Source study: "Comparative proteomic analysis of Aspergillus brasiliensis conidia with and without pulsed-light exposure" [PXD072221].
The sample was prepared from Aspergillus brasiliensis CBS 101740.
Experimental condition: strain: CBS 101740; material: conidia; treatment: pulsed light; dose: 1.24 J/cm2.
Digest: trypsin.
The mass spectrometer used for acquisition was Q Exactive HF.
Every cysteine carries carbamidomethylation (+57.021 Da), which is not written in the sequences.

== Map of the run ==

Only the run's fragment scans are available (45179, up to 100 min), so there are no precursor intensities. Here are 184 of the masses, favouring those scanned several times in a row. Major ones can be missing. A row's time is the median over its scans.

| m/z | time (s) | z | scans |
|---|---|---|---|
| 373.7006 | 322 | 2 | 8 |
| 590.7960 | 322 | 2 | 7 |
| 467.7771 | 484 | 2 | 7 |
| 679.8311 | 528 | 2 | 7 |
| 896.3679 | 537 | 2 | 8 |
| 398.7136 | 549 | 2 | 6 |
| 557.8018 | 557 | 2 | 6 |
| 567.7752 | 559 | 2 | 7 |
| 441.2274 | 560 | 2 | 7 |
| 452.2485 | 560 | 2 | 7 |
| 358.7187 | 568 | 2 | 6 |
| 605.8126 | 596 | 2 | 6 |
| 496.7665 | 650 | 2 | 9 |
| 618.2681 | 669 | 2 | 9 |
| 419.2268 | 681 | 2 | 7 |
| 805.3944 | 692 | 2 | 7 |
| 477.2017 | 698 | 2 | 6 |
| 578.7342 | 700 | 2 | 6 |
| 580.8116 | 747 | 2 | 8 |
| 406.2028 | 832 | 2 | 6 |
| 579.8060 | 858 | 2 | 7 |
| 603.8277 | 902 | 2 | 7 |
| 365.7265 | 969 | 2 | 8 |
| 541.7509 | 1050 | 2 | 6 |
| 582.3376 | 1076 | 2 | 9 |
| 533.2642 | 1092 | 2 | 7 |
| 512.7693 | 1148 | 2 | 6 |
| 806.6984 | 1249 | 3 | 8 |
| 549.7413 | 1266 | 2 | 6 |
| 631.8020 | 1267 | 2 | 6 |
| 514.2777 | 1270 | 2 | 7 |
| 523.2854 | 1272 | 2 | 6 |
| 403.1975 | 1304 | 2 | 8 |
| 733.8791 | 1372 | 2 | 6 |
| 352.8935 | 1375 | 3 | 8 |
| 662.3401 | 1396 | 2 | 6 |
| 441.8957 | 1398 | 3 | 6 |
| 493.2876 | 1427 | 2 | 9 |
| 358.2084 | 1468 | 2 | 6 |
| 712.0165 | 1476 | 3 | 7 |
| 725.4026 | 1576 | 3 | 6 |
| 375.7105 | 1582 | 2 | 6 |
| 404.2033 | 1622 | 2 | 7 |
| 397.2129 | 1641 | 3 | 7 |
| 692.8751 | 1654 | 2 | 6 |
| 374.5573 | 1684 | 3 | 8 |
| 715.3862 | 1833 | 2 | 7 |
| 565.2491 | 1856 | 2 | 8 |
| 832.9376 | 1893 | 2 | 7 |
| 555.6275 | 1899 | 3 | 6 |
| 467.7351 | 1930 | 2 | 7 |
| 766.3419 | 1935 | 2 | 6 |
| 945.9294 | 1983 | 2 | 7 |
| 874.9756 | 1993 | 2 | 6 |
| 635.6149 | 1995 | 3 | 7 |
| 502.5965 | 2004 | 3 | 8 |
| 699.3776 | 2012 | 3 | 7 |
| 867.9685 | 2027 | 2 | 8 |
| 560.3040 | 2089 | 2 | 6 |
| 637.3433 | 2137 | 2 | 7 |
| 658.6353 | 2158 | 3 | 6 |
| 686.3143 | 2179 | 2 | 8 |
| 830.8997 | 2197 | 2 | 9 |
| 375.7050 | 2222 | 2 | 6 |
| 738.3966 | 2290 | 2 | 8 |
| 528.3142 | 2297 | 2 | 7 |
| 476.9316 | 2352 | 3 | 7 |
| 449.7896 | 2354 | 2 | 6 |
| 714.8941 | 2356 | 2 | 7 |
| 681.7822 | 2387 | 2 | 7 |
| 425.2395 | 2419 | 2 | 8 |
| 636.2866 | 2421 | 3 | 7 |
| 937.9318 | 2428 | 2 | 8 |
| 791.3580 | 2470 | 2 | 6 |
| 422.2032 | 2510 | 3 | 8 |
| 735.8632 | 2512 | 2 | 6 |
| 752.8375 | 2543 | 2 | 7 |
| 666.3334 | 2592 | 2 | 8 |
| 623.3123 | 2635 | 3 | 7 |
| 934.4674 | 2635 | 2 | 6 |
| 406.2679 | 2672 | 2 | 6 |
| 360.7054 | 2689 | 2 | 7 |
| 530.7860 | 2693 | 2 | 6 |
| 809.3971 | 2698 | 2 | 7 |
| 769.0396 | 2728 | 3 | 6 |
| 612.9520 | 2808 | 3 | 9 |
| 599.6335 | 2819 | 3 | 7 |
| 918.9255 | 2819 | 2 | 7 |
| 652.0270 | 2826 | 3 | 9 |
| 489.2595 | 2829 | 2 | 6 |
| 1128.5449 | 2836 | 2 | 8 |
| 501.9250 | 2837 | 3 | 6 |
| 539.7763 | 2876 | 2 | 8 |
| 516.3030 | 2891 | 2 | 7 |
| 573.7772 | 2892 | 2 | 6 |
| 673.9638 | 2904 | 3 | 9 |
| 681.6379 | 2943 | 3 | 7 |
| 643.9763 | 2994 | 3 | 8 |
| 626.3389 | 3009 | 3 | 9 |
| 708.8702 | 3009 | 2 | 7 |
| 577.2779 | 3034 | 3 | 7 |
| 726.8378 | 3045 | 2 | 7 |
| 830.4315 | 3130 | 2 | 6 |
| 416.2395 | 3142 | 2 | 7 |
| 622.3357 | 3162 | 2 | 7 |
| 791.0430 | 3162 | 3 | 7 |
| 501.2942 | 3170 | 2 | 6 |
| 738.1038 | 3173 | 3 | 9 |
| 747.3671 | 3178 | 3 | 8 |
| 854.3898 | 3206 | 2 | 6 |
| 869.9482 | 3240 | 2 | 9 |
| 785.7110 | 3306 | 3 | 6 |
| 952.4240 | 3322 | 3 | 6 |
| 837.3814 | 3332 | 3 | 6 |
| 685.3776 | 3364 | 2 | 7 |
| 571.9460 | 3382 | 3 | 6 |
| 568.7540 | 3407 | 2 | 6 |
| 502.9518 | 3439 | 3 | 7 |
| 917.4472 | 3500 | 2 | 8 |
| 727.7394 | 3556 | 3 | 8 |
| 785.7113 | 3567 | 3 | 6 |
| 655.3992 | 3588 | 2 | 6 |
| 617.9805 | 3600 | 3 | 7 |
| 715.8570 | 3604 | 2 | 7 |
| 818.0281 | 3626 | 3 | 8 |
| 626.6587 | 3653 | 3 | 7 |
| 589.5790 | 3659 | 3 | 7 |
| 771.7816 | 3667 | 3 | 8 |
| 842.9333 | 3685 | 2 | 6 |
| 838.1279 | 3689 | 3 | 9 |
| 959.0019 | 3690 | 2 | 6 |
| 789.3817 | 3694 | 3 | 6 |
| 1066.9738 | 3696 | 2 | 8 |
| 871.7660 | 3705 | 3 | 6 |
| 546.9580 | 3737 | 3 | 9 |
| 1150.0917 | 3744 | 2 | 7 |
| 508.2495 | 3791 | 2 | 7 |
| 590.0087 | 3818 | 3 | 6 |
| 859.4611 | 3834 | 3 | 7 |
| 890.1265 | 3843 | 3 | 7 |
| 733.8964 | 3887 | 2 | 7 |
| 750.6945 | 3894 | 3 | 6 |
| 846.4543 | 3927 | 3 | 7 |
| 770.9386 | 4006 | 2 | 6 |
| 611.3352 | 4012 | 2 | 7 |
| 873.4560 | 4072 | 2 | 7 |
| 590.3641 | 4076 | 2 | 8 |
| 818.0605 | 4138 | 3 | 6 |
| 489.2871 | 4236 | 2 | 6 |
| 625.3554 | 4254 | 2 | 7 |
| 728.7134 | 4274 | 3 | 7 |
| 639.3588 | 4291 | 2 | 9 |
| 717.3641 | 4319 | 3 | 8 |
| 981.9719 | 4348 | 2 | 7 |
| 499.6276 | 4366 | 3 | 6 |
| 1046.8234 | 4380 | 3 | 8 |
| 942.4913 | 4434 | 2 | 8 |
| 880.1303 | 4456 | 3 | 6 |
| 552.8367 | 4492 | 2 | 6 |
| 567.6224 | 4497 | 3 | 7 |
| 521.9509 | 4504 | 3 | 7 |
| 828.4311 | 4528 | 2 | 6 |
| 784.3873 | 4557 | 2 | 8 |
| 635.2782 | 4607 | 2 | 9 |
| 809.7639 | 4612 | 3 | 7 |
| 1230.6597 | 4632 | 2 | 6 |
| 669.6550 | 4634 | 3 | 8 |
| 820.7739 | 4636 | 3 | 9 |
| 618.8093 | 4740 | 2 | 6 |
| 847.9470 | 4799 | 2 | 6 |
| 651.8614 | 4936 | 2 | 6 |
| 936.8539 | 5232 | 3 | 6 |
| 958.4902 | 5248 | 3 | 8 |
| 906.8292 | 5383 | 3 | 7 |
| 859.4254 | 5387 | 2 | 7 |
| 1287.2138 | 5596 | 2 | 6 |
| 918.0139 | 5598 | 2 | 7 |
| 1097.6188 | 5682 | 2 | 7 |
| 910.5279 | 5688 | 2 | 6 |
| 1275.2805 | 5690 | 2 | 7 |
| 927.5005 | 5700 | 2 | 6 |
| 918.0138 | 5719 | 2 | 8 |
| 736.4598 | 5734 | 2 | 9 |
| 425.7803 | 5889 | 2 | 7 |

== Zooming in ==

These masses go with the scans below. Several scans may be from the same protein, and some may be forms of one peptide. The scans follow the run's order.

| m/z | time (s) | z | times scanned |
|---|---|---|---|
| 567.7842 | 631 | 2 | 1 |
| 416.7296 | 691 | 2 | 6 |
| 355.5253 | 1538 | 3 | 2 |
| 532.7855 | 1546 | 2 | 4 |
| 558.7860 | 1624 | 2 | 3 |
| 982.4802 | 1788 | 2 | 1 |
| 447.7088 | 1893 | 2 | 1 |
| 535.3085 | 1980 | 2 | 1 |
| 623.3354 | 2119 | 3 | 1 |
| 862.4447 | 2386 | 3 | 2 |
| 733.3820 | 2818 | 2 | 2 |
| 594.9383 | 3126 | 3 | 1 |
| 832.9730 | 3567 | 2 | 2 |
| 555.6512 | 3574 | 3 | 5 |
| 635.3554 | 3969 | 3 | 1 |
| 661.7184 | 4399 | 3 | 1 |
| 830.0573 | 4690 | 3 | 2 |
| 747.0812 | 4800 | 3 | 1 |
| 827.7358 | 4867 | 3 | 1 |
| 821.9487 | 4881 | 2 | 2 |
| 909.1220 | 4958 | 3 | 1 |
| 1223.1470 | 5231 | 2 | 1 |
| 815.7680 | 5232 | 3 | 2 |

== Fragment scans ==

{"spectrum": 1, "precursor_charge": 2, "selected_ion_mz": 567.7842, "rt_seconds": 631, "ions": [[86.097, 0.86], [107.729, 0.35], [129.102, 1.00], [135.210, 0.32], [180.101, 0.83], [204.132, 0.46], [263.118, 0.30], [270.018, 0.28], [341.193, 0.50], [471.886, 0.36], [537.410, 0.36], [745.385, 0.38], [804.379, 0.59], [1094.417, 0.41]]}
Identified fragments:
- immonium L/I, 86.097
- y1-H2O+, 129.102
- y2+, 204.132
- y3+, 341.193
- y6+, 745.385
Possible peptides: {"IM[Oxidation]EYIQHGK": "90%"}
Source protein: Aldehyde dehydrogenase (ASPBRDRAFT_194438, A0A1L9UPC5)

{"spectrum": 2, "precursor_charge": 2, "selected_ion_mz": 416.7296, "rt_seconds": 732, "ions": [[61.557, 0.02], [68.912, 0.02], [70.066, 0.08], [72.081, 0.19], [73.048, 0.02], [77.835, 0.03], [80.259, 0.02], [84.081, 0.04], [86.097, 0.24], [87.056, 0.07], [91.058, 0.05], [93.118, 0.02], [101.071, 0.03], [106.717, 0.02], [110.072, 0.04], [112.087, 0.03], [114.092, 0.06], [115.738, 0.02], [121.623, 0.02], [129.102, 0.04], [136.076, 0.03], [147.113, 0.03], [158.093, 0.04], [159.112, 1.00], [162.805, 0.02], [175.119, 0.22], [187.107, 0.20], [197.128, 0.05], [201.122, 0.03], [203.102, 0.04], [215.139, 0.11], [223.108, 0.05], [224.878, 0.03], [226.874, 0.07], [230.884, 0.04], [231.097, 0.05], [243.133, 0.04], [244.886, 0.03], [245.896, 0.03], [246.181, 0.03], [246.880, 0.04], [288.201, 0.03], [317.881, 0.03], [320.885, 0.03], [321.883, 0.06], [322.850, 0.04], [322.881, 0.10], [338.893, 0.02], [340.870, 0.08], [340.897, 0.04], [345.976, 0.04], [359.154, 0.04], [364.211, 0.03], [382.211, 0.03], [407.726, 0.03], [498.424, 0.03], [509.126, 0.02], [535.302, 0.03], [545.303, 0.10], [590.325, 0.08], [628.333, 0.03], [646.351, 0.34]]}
Identified fragments:
- immonium V, 72.081
- immonium L/I, 86.097
- immonium Q, 101.071
- immonium R-NH3, 112.087
- y1-NH3+, 158.093
- a2+, 159.112
- y1+, 175.119
- b2+, 187.107
- internal-VT, 201.122
- internal-TE-CO, 203.102
- internal-TE, 231.097
- y2+, 288.201
- internal-TEQ, 359.154
- y6-H2O++, 364.211
- precursor-H2O++, 407.726
- y4+, 545.303
- y5+, 646.351
Possible peptides: {"SVTEQIR": "25%"}
Source protein: Adenylate kinase (ADK1, A0A1L9UN09), if the peptide is right

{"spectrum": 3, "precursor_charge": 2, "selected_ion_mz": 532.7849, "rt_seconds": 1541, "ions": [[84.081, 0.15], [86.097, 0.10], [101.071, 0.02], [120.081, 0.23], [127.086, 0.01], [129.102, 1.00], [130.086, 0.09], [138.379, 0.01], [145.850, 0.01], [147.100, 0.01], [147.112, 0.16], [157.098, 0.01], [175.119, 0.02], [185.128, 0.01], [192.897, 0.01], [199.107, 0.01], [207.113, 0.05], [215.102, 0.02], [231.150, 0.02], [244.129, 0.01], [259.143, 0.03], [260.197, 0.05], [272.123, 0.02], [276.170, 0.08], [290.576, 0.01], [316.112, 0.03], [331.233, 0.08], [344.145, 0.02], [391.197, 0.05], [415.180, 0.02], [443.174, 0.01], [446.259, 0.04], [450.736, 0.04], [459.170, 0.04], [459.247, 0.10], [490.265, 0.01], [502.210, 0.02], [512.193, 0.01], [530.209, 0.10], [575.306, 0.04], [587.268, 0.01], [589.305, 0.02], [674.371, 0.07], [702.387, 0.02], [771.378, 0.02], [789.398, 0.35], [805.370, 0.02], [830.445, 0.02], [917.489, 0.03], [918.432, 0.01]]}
Identified fragments:
- immonium K-NH3, 84.081
- immonium L/I, 86.097
- immonium F, 120.081
- y1-H2O+, 129.102
- y1-NH3+, 130.086
- y1+, 147.112
- internal-AI, 185.128
- internal-DV, 215.102
- internal-KD, 244.129
- b2-NH3+, 259.143
- y2+, 260.197
- b2+, 276.170
- internal-EDA, 316.112
- y3+, 331.233
- internal-DVE, 344.145
- b3+, 391.197
- internal-VEDA, 415.180
- y4+, 446.259
- y8-NH3++, 450.736
- internal-DVED, 459.170
- y8++, 459.247
- b4+, 490.265
- y5+, 575.306
- y6+, 674.371
- y7+, 789.398
- b7+, 805.370
- y8+, 917.489
Possible peptides: {"FKDVEDAIK": "99%"}
Source protein: Aldehyde dehydrogenase (ASPBRDRAFT_194438, A0A1L9UPC5)

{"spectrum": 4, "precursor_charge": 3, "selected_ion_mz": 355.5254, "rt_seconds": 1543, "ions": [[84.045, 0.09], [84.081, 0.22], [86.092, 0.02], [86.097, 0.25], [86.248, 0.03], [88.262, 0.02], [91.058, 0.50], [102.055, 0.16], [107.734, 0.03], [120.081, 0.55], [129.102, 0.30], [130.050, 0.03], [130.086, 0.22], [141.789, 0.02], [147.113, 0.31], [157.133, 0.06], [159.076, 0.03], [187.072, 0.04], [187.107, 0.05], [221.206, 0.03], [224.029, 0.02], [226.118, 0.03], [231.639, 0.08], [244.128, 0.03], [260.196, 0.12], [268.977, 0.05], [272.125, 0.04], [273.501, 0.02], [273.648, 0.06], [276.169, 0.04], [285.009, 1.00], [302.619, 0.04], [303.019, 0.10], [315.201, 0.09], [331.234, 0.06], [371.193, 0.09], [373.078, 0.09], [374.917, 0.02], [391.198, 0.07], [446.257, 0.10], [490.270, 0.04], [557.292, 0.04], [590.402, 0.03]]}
Same neutral mass as scan 3, in a different charge state and at about the same time. Shared peaks include that scan's b2+, b3+, b4+, y1+, y2+, y3+ and y4+.
Identified fragments:
- immonium E-H2O, 84.045
- immonium K-NH3, 84.081
- immonium L/I, 86.097
- immonium E, 102.055
- immonium F, 120.081
- y1-H2O+, 129.102
- y1-NH3+, 130.086
- y1+, 147.113
- y2+, 260.196
- b2+, 276.169
- y3+, 331.234
- b3+, 391.198
- y4+, 446.257
- b4+, 490.270
- y5-H2O+, 557.292
Possible peptides: {"FKDVEDAIK": "99%"}
Source protein: Aldehyde dehydrogenase (ASPBRDRAFT_194438, A0A1L9UPC5)

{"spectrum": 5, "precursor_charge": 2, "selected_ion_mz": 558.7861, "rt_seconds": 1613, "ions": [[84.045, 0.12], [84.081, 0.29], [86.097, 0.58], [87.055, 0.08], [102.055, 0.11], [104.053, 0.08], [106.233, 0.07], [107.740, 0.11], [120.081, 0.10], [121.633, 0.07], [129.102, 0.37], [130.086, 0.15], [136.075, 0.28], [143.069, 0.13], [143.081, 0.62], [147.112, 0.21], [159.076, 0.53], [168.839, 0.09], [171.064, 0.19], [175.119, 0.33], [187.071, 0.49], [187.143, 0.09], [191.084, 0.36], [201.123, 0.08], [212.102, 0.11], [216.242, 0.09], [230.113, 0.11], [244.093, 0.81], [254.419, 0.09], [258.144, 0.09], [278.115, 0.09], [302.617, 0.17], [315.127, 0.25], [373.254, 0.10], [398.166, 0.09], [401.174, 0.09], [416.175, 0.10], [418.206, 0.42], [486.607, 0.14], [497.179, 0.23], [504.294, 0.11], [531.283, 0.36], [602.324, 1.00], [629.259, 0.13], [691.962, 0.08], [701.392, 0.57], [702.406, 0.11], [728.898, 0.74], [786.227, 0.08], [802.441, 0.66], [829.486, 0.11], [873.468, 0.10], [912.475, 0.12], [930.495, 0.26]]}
Identified fragments:
- immonium E-H2O, 84.045
- immonium L/I, 86.097
- immonium E, 102.055
- a2+, 159.076
- y1+, 175.119
- b2+, 187.071
- internal-TV, 201.123
- internal-GAT-H2O, 212.102
- internal-GAT, 230.113
- b3+, 244.093
- b4+, 315.127
- b5-H2O+, 398.166
- y4-NH3+, 401.174
- b5+, 416.175
- y4+, 418.206
- y5+, 531.283
- y6+, 602.324
- y7+, 701.392
- y8+, 802.441
- y9+, 873.468
- y10-H2O+, 912.475
- y10+, 930.495
Possible peptides: {"DAGATVAIGGER": "99%"}
Source protein: Aldehyde dehydrogenase (ASPBRDRAFT_194438, A0A1L9UPC5)

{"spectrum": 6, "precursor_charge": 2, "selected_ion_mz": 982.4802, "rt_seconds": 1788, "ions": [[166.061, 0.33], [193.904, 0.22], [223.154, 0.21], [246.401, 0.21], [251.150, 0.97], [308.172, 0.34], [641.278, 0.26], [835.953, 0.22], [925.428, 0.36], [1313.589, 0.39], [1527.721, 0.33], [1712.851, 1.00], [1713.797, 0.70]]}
Identified fragments:
- a2+, 223.154
- b2+, 251.150
- b3+, 308.172
- y16++, 925.428
- y11+, 1313.589
- y13+, 1527.721
Possible peptides: {"IHGQTIDTNSETLNYTR selected as M+1": "90%"}
Source protein: Aldehyde dehydrogenase (ASPBRDRAFT_194438, A0A1L9UPC5)

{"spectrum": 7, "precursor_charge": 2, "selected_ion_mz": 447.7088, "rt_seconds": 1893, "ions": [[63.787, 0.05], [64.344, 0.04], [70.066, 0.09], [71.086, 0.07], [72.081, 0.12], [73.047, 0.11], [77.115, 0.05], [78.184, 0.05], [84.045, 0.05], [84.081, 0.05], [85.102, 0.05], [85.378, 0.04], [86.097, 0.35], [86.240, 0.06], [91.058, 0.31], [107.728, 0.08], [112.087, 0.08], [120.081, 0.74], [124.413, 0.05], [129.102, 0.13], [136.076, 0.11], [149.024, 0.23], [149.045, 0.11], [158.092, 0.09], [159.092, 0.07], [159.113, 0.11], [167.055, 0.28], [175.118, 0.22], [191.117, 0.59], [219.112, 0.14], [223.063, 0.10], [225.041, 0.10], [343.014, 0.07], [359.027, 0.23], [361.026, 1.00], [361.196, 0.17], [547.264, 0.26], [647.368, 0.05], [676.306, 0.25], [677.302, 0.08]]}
Identified fragments:
- immonium E-H2O, 84.045
- immonium R-NH3, 112.087
- immonium F, 120.081
- y1-NH3+, 158.092
- immonium W, 159.092
- y1+, 175.118
- a2+, 191.117
- b2+, 219.112
- y2+, 361.196
- y4+, 547.264
- y5+, 676.306
Possible peptides: {"AFEGEWR": "95%"}
Source protein: Aldehyde dehydrogenase (ASPBRDRAFT_194438, A0A1L9UPC5)

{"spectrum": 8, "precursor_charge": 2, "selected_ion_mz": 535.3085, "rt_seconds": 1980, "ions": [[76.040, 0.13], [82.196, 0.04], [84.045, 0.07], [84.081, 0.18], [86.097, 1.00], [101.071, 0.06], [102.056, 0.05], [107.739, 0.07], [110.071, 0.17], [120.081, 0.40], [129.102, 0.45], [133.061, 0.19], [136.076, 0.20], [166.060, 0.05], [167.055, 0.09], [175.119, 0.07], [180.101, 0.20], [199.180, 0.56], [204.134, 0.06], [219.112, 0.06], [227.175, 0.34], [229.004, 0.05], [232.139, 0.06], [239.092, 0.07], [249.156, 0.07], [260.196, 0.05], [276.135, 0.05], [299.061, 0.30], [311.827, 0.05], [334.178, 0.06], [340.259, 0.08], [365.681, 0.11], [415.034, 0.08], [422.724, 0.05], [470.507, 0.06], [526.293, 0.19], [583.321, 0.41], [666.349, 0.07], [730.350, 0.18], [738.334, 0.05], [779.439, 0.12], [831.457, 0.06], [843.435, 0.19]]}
Identified fragments:
- immonium K-NH3, 84.081
- immonium L/I, 86.097
- y1-H2O+, 129.102
- a2+, 199.180
- y2+, 204.134
- b2+, 227.175
- b3+, 340.259
- y8++, 365.681
- y6+, 526.293
- y7+, 583.321
- y8+, 730.350
- y9-CH4SO+, 779.439
- y9+, 843.435
Possible peptides: {"IILM[Oxidation]GPPGAGK": "99%"}
Source protein: Adenylate kinase (ADK1, A0A1L9UN09)

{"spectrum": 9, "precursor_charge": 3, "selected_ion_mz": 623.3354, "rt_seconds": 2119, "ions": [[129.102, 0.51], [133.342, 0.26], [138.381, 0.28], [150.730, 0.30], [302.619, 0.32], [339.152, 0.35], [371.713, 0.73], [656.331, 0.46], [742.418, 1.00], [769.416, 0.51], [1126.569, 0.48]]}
Identified fragments:
- y6++, 371.713
- b6+, 656.331
- y6+, 742.418
- b7+, 769.416
- b10+, 1126.569
Possible peptides: {"RLEAEGILEDPDKVQR": "60%"}
Source protein: NADH dehydrogenase [ubiquinone] 1 beta subcomplex subunit 11, mitochondrial (ASPBRDRAFT_193454, A0A1L9UT43), if the peptide is right

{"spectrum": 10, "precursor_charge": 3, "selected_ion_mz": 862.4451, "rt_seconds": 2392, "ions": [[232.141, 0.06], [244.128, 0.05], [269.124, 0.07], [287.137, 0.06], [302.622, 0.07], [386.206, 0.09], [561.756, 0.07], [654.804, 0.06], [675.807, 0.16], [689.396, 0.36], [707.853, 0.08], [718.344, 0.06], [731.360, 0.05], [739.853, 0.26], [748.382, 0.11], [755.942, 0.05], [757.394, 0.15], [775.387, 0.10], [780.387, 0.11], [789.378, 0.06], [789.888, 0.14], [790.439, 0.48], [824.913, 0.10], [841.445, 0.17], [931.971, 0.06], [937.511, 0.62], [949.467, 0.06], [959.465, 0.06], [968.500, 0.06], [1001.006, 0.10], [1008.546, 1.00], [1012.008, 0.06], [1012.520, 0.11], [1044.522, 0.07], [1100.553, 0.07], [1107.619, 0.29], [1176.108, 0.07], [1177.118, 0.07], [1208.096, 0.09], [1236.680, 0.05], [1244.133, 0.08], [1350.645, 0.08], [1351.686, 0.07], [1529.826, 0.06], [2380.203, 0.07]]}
Identified fragments:
- y2+, 232.141
- internal-DK, 244.128
- internal-AGSA, 287.137
- b5+, 386.206
- b11++, 561.756
- b13++, 675.807
- y7+, 689.396
- b14++, 739.853
- b15-H2O++, 780.387
- b15++, 789.378
- y8+, 790.439
- b16++, 824.913
- y17++, 931.971
- y9+, 937.511
- y10+, 1008.546
- b20-H2O++, 1012.008
- y20++, 1100.553
- y11+, 1107.619
- y23-CH4SO++, 1176.108
- y23++, 1208.096
Possible peptides: {"VAGSAISHHM[Oxidation]DIDKVAFTGSTLVGR": "90%"}
Source protein: Aldehyde dehydrogenase (ASPBRDRAFT_194438, A0A1L9UPC5)

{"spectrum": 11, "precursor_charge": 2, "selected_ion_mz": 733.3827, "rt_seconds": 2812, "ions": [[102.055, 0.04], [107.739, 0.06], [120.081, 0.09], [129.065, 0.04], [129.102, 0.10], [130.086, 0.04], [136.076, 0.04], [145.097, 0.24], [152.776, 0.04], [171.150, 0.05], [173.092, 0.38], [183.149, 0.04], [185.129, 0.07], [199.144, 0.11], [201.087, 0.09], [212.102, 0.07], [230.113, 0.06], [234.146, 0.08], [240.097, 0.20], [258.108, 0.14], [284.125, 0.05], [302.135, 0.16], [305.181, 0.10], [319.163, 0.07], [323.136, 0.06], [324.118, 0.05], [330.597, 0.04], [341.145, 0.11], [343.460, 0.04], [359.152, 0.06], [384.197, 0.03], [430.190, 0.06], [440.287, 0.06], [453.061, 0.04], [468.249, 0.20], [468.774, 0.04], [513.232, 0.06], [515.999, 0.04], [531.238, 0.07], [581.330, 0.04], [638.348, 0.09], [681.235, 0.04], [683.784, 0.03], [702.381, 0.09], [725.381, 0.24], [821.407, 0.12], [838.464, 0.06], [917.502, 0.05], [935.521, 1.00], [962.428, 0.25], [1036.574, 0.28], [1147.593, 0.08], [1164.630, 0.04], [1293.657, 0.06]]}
Identified fragments:
- immonium E, 102.055
- y1-H2O+, 129.102
- y1-NH3+, 130.086
- immonium Y, 136.076
- a2+, 145.097
- b2+, 173.092
- internal-AE, 201.087
- internal-QT-H2O, 212.102
- internal-QT, 230.113
- y2+, 234.146
- internal-EQ-H2O, 240.097
- internal-EQ, 258.108
- b3-H2O+, 284.125
- b3+, 302.135
- y3+, 305.181
- b4+, 430.190
- y4+, 468.249
- b5-H2O+, 513.232
- b5+, 531.238
- y5+, 581.330
- y6+, 638.348
- y7+, 725.381
- y8+, 838.464
- y9-H2O+, 917.502
- y9+, 935.521
- y10+, 1036.574
- y11-NH3+, 1147.593
- y11+, 1164.630
- y12+, 1293.657
Possible peptides: {"TAEQTPLSGLYASK": "99%"}
Source protein: Aldehyde dehydrogenase (ASPBRDRAFT_194438, A0A1L9UPC5)

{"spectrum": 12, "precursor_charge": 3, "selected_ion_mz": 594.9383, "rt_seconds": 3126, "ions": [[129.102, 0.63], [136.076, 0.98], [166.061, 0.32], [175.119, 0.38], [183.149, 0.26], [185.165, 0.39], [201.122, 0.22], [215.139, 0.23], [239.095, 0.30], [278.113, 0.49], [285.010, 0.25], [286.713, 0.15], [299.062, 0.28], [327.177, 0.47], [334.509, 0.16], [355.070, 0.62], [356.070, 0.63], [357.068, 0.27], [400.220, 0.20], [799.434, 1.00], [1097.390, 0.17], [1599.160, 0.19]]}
Identified fragments: no assignments
Possible peptides: unknown

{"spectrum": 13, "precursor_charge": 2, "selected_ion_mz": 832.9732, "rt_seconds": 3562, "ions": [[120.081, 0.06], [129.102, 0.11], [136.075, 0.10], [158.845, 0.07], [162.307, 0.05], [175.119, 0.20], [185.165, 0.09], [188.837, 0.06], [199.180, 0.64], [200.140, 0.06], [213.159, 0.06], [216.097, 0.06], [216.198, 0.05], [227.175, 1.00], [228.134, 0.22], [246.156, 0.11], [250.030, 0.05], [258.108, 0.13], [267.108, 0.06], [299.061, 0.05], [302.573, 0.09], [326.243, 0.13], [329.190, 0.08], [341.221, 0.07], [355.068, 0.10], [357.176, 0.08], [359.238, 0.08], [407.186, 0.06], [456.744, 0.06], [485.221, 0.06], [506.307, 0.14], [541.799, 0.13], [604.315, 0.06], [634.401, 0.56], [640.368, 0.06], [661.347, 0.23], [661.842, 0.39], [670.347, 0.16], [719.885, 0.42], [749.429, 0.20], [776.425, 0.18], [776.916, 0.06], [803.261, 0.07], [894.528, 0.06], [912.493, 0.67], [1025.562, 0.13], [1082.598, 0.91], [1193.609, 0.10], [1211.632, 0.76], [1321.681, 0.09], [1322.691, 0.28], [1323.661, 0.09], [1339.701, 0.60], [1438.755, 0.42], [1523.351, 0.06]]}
Identified fragments:
- immonium F, 120.081
- immonium Y, 136.075
- y1+, 175.119
- internal-LV-CO, 185.165
- a2+, 199.180
- internal-VQ-CO, 200.140
- internal-LV, 213.159
- b2+, 227.175
- internal-VQ, 228.134
- y2+, 246.156
- internal-QE, 258.108
- b3+, 326.243
- internal-VQE, 357.176
- y3+, 359.238
- y7++, 456.744
- y4+, 506.307
- y9++, 541.799
- y5+, 634.401
- b6+, 640.368
- y11-H2O++, 661.347
- y11-NH3++, 661.842
- y11++, 670.347
- y12++, 719.885
- y6+, 749.429
- y13++, 776.425
- y7+, 912.493
- y8+, 1025.562
- y9+, 1082.598
- y10+, 1211.632
- y11-H2O+, 1321.681
- y11+, 1339.701
- y12+, 1438.755
Possible peptides: {"ILVQEGIYDKFIAR": "99%"}
Source protein: Aldehyde dehydrogenase (ASPBRDRAFT_194438, A0A1L9UPC5)

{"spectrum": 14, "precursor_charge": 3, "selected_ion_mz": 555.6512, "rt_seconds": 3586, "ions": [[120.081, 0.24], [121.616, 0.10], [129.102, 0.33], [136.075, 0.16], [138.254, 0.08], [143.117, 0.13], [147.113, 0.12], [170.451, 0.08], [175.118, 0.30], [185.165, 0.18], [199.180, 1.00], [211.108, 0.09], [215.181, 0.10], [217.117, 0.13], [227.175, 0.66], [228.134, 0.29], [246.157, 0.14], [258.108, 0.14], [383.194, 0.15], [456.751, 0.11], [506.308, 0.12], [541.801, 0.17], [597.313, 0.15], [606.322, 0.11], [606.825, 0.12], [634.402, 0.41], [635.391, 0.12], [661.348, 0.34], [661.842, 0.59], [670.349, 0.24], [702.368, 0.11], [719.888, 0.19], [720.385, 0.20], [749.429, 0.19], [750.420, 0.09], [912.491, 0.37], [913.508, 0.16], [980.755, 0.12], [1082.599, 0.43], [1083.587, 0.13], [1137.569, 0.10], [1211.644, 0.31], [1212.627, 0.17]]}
The same neutral mass as scan 13, at another charge and at about the same time. Recurring here: scan 13's y6+, y7+, y7++, y9+, y9++, y10+, y11++ and y12++.
Identified fragments:
- immonium F, 120.081
- immonium Y, 136.075
- y1+, 175.118
- a2+, 199.180
- b2+, 227.175
- internal-VQ, 228.134
- y2+, 246.157
- internal-QE, 258.108
- y7++, 456.751
- y4+, 506.308
- y9++, 541.801
- y10-H2O++, 597.313
- y10++, 606.322
- y10++ M+1, 606.825
- y5+, 634.402
- y11-H2O++, 661.348
- y11-NH3++, 661.842
- y11++, 670.349
- y12++, 719.888
- y12++ M+1, 720.385
- y6+, 749.429
- y7+, 912.491
- y9+, 1082.599
- y10+, 1211.644
Possible peptides: {"ILVQEGIYDKFIAR": "99%"}
Source protein: Aldehyde dehydrogenase (ASPBRDRAFT_194438, A0A1L9UPC5)

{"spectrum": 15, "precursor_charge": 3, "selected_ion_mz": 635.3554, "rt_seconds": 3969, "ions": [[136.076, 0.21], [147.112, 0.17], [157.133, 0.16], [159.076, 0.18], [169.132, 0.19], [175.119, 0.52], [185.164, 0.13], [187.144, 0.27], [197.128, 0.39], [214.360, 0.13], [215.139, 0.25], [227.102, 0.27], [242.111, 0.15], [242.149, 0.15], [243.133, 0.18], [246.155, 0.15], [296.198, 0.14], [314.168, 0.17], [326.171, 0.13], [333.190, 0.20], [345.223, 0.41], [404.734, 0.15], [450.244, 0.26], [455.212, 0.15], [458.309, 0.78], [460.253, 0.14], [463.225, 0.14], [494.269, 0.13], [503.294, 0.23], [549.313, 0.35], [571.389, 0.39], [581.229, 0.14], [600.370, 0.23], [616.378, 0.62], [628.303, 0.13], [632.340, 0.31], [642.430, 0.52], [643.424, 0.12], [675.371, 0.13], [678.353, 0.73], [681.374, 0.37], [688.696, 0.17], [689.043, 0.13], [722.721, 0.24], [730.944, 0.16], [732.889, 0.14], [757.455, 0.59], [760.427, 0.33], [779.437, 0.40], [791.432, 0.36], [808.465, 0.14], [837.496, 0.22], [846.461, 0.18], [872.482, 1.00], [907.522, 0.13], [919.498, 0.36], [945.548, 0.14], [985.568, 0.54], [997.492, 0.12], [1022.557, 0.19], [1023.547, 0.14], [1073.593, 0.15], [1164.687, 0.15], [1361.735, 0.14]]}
Identified fragments:
- y1+, 175.119
- internal-EL-CO, 215.139
- b2+, 242.149
- internal-EL, 243.133
- y2+, 246.155
- y3+, 345.223
- b4+, 450.244
- y4+, 458.309
- b8++, 460.253
- b5+, 549.313
- y5+, 571.389
- y6+, 642.430
- b6+, 678.353
- y7+, 757.455
- b7+, 791.432
- y8+, 872.482
- b8+, 919.498
- y9+, 985.568
Possible peptides: {"LQHAVELQIDDALLVAR": "99%"}
Source protein: Adenylate kinase (ADK1, A0A1L9UN09)
Probably co-isolated: KWDIPELDKYGIISAR, 3+, precursor 635.35. Ions: y3+ 333.190, y6+ 616.378, y7+ 779.437, b8+ 997.492, y9+ 1022.557, y12+ 1361.735

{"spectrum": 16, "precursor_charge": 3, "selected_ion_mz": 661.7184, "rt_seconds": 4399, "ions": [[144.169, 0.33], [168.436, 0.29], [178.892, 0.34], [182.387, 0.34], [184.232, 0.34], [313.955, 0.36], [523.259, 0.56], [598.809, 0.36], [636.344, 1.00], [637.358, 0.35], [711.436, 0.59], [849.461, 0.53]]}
Identified fragments:
- y5+, 523.259
- y6+, 636.344
- b7+, 711.436
- y8+, 849.461
Possible peptides: {"LVKEAGIPAGVVNVISGFGR": "60%"}
Source protein: Aldehyde dehydrogenase (ASPBRDRAFT_194438, A0A1L9UPC5), if the peptide is right

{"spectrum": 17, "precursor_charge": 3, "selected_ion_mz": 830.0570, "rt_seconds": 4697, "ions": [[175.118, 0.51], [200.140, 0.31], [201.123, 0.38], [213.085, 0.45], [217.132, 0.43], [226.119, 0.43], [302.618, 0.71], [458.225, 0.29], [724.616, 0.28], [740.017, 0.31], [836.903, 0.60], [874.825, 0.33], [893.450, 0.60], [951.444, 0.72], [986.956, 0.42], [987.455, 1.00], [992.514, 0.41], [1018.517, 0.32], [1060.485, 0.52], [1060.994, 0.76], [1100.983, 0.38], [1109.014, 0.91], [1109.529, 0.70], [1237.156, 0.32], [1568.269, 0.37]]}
Identified fragments: no assignments
Possible peptides: unknown

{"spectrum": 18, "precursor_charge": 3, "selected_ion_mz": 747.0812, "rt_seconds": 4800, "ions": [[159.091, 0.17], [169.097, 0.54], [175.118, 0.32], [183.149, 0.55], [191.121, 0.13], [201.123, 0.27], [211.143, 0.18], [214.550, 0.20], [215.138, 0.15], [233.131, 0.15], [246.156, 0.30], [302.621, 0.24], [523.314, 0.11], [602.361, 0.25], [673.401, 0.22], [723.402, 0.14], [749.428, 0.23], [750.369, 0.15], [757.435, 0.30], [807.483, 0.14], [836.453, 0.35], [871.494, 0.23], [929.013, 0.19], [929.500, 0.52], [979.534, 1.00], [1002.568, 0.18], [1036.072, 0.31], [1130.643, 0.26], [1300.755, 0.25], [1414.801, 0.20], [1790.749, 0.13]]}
Identified fragments:
- b2+, 169.097
- y1+, 175.118
- internal-PI-CO, 183.149
- internal-PI, 211.143
- internal-IT, 215.138
- y2+, 246.156
- y6+, 673.401
- y20+++, 723.402
- y14++, 757.435
- y16++, 871.494
- y17++, 929.013
- y18++, 979.534
- y9+, 1002.568
- y19++, 1036.072
- y10+, 1130.643
- y12+, 1300.755
- y13+, 1414.801
Possible peptides: {"APITDEVVNGLKDTIGKLEAR": "99%"}
Source protein: Adenylate kinase (ADK1, A0A1L9UN09)

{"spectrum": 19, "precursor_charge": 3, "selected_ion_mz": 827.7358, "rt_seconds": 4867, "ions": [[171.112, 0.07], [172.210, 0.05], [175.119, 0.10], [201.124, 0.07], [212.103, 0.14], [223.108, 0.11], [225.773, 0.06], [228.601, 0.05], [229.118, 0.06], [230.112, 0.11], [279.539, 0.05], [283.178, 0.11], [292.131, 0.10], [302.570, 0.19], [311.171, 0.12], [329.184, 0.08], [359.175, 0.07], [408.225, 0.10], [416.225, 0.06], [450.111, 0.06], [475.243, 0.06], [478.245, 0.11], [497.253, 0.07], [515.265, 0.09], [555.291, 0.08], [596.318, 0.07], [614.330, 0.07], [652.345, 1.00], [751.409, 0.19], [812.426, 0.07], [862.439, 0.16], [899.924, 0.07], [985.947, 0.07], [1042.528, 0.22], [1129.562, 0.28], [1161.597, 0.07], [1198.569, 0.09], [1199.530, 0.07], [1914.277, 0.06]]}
Identified fragments:
- internal-TV, 201.124
- b3-H2O+, 212.103
- b3+, 230.112
- internal-YQ, 292.131
- b4-H2O+, 311.171
- b4+, 329.184
- y4+, 408.225
- b5-H2O+, 497.253
- b5+, 515.265
- y5+, 555.291
- b6-H2O+, 596.318
- b6+, 614.330
- y6+, 652.345
- y7+, 751.409
- y8-NH3+, 862.439
- y9+, 1042.528
- y10+, 1129.562
Possible peptides: {"AGTVWVNSYNM[Oxidation]LSYQVPFGGFK": "90%"}
Source protein: Aldehyde dehydrogenase (ASPBRDRAFT_194438, A0A1L9UPC5)

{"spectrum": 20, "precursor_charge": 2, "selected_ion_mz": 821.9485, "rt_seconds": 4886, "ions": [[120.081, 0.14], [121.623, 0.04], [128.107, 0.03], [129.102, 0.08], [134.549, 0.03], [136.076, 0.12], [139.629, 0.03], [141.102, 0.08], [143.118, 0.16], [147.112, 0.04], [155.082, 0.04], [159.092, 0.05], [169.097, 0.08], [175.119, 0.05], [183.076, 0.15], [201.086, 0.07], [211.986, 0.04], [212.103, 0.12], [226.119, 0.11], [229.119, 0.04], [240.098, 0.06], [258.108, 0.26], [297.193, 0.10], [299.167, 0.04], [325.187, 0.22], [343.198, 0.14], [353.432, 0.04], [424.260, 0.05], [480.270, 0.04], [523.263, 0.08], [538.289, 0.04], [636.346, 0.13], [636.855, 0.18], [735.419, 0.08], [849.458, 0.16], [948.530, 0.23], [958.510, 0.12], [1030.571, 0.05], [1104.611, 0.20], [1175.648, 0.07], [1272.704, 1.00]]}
Identified fragments:
- immonium F, 120.081
- internal-PA-CO, 141.102
- internal-PA, 169.097
- y1+, 175.119
- b2-H2O+, 183.076
- b2+, 201.086
- internal-PAG, 226.119
- b3-H2O+, 240.098
- b3+, 258.108
- internal-PAGV, 325.187
- y5+, 523.263
- y6+, 636.346
- y13++, 636.855
- y7+, 735.419
- y8+, 849.458
- y9+, 948.530
- y10-NH3+, 1030.571
- y11+, 1104.611
- y12+, 1175.648
- y13+, 1272.704
Possible peptides: {"EAGIPAGVVNVISGFGR": "99%"}
Source protein: Aldehyde dehydrogenase (ASPBRDRAFT_194438, A0A1L9UPC5)

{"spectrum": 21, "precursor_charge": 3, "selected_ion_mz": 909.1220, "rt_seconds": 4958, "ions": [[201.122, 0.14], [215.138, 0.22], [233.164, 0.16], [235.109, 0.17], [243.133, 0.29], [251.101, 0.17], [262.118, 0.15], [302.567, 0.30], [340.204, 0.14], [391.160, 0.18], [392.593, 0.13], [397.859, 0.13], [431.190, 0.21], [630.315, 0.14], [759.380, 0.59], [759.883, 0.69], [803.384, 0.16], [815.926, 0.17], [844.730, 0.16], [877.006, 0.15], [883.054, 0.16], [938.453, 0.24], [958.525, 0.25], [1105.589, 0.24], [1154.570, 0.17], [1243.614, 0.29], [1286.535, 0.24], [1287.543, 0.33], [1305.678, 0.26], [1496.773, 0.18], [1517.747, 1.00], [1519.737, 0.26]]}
Identified fragments:
- a2+, 215.138
- b2+, 243.133
- internal-FQD, 391.160
- y13++, 759.380
- y13++ M+1, 759.883
- y14++, 815.926
- y8+, 958.525
- y9+, 1105.589
- y11+, 1305.678
- y13+, 1517.747
Possible peptides: {"IESNFQDFIIPDAEFEALNKLDR selected as M+1": "85%"}
Source protein: D-xylose reductase [NAD(P)H] (ASPBRDRAFT_44167, A0A1L9UHS2)

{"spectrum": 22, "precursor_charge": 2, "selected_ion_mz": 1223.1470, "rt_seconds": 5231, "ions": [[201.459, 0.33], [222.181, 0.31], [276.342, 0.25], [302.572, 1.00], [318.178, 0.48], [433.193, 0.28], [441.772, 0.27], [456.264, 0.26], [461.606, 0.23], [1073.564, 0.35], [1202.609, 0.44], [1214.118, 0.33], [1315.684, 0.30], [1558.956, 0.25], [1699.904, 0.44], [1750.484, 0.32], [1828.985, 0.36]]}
Identified fragments:
- y3+, 318.178
- b9+, 1073.564
- b10+, 1202.609
- b11+, 1315.684
- b15+, 1699.904
- b16+, 1828.985
Possible peptides: {"LADLFERDLEILASIEALDNGK": "90%"}
Source protein: Aldehyde dehydrogenase (ASPBRDRAFT_194438, A0A1L9UPC5)

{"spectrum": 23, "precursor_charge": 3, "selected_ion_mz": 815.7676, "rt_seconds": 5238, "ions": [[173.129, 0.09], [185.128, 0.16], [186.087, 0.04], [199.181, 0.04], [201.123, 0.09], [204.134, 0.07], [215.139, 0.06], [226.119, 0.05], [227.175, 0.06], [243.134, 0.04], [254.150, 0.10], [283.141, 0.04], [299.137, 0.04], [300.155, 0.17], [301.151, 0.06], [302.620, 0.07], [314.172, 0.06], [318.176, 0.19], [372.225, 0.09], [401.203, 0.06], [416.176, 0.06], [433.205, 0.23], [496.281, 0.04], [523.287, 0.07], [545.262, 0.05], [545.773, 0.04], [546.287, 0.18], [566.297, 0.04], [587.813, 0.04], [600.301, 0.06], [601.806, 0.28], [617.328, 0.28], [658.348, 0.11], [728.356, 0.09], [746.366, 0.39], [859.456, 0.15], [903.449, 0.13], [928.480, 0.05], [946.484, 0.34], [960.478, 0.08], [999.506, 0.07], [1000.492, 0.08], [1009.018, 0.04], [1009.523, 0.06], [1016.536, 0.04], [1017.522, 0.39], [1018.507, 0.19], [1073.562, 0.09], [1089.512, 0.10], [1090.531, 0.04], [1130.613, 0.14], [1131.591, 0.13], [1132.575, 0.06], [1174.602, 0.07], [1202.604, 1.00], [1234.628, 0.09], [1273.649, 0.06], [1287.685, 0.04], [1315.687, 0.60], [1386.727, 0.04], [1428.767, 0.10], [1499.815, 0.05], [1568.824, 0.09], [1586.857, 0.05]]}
Same neutral mass as scan 22, in a different charge state and at about the same time. The peaks in common include scan 22's b9+, b10+, b11+ and y3+.
Identified fragments:
- internal-SI-CO, 173.129
- b2+, 185.128
- internal-IL-CO, 199.181
- internal-SI, 201.123
- y2+, 204.134
- internal-LE-CO, 215.139
- internal-IL, 227.175
- internal-LE, 243.134
- b3+, 300.155
- y3-NH3+, 301.151
- internal-IEA, 314.172
- y3+, 318.176
- internal-ASIE, 401.203
- y4-NH3+, 416.176
- y4+, 433.205
- y5+, 546.287
- y6-NH3+, 600.301
- b10++, 601.806
- y6+, 617.328
- b11++, 658.348
- y7-H2O+, 728.356
- y7+, 746.366
- y8+, 859.456
- y9-H2O+, 928.480
- y9+, 946.484
- b8+, 960.478
- y10-H2O+, 999.506
- y10-NH3+, 1000.492
- y10+, 1017.522
- b9+, 1073.562
- y11+, 1130.613
- a10+, 1174.602
- b10+, 1202.604
- b11+, 1315.687
- b12+, 1428.767
- b13+, 1499.815
- b14-H2O+, 1568.824
- b14+, 1586.857
Possible peptides: {"LADLFERDLEILASIEALDNGK": "99%"}
Source protein: Aldehyde dehydrogenase (ASPBRDRAFT_194438, A0A1L9UPC5)

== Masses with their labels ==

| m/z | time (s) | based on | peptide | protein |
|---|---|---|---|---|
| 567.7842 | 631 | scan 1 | IM[Oxidation]EYIQHGK | Aldehyde dehydrogenase (A0A1L9UPC5) |
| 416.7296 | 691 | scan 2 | SVTEQIR (only a guess) | ADK1, if the peptide is right |
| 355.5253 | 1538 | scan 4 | FKDVEDAIK | Aldehyde dehydrogenase (A0A1L9UPC5) |
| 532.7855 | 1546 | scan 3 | FKDVEDAIK | Aldehyde dehydrogenase (A0A1L9UPC5) |
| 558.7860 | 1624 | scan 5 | DAGATVAIGGER | Aldehyde dehydrogenase (A0A1L9UPC5) |
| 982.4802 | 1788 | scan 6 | IHGQTIDTNSETLNYTR selected as M+1 | Aldehyde dehydrogenase (A0A1L9UPC5) |
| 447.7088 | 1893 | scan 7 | AFEGEWR | Aldehyde dehydrogenase (A0A1L9UPC5) |
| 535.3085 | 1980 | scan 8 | IILM[Oxidation]GPPGAGK | ADK1 |
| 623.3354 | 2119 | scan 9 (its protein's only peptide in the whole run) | RLEAEGILEDPDKVQR (uncertain) | NADH dehydrogenase [ubiquinone] 1 beta subcomplex subunit 11, mitochondrial (A0A1L9UT43), if the peptide is right (rests on one peptide) |
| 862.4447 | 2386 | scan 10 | VAGSAISHHM[Oxidation]DIDKVAFTGSTLVGR | Aldehyde dehydrogenase (A0A1L9UPC5) |
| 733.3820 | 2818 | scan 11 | TAEQTPLSGLYASK | Aldehyde dehydrogenase (A0A1L9UPC5) |
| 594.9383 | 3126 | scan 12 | not assigned | - |
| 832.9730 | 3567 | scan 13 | ILVQEGIYDKFIAR | Aldehyde dehydrogenase (A0A1L9UPC5) |
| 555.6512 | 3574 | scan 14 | ILVQEGIYDKFIAR | Aldehyde dehydrogenase (A0A1L9UPC5) |
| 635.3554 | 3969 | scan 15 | LQHAVELQIDDALLVAR | ADK1 |
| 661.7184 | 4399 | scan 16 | LVKEAGIPAGVVNVISGFGR (uncertain) | Aldehyde dehydrogenase (A0A1L9UPC5), if the peptide is right |
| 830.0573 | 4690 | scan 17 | not assigned | - |
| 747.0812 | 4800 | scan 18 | APITDEVVNGLKDTIGKLEAR | ADK1 |
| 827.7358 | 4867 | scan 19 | AGTVWVNSYNM[Oxidation]LSYQVPFGGFK | Aldehyde dehydrogenase (A0A1L9UPC5) |
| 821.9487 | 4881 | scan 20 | EAGIPAGVVNVISGFGR | Aldehyde dehydrogenase (A0A1L9UPC5) |
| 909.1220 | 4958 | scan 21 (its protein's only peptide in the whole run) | IESNFQDFIIPDAEFEALNKLDR selected as M+1 | D-xylose reductase [NAD(P)H] (A0A1L9UHS2) (rests on one peptide) |
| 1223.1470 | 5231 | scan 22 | LADLFERDLEILASIEALDNGK | Aldehyde dehydrogenase (A0A1L9UPC5) |
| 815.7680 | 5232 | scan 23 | LADLFERDLEILASIEALDNGK | Aldehyde dehydrogenase (A0A1L9UPC5) |

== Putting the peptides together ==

- Scans 1, 3, 4, 5, 6, 7, 10, 11, 13, 14, 19, 20, 22 and 23: 11 peptides of Aldehyde dehydrogenase (ASPBRDRAFT_194438, A0A1L9UPC5). These scans cover residues 69-75, 89-110, 136-152, 190-203, 207-248, 305-318, 350-370, 407-415 and 445-466 of its 497 residues. Scan 16 may belong here too.
- Scans 8, 15 and 18: 3 peptides of Adenylate kinase (ADK1, A0A1L9UN09). These scans cover residues 2-22, 45-55 and 150-166 of its 258 residues. Scan 2 may belong here too.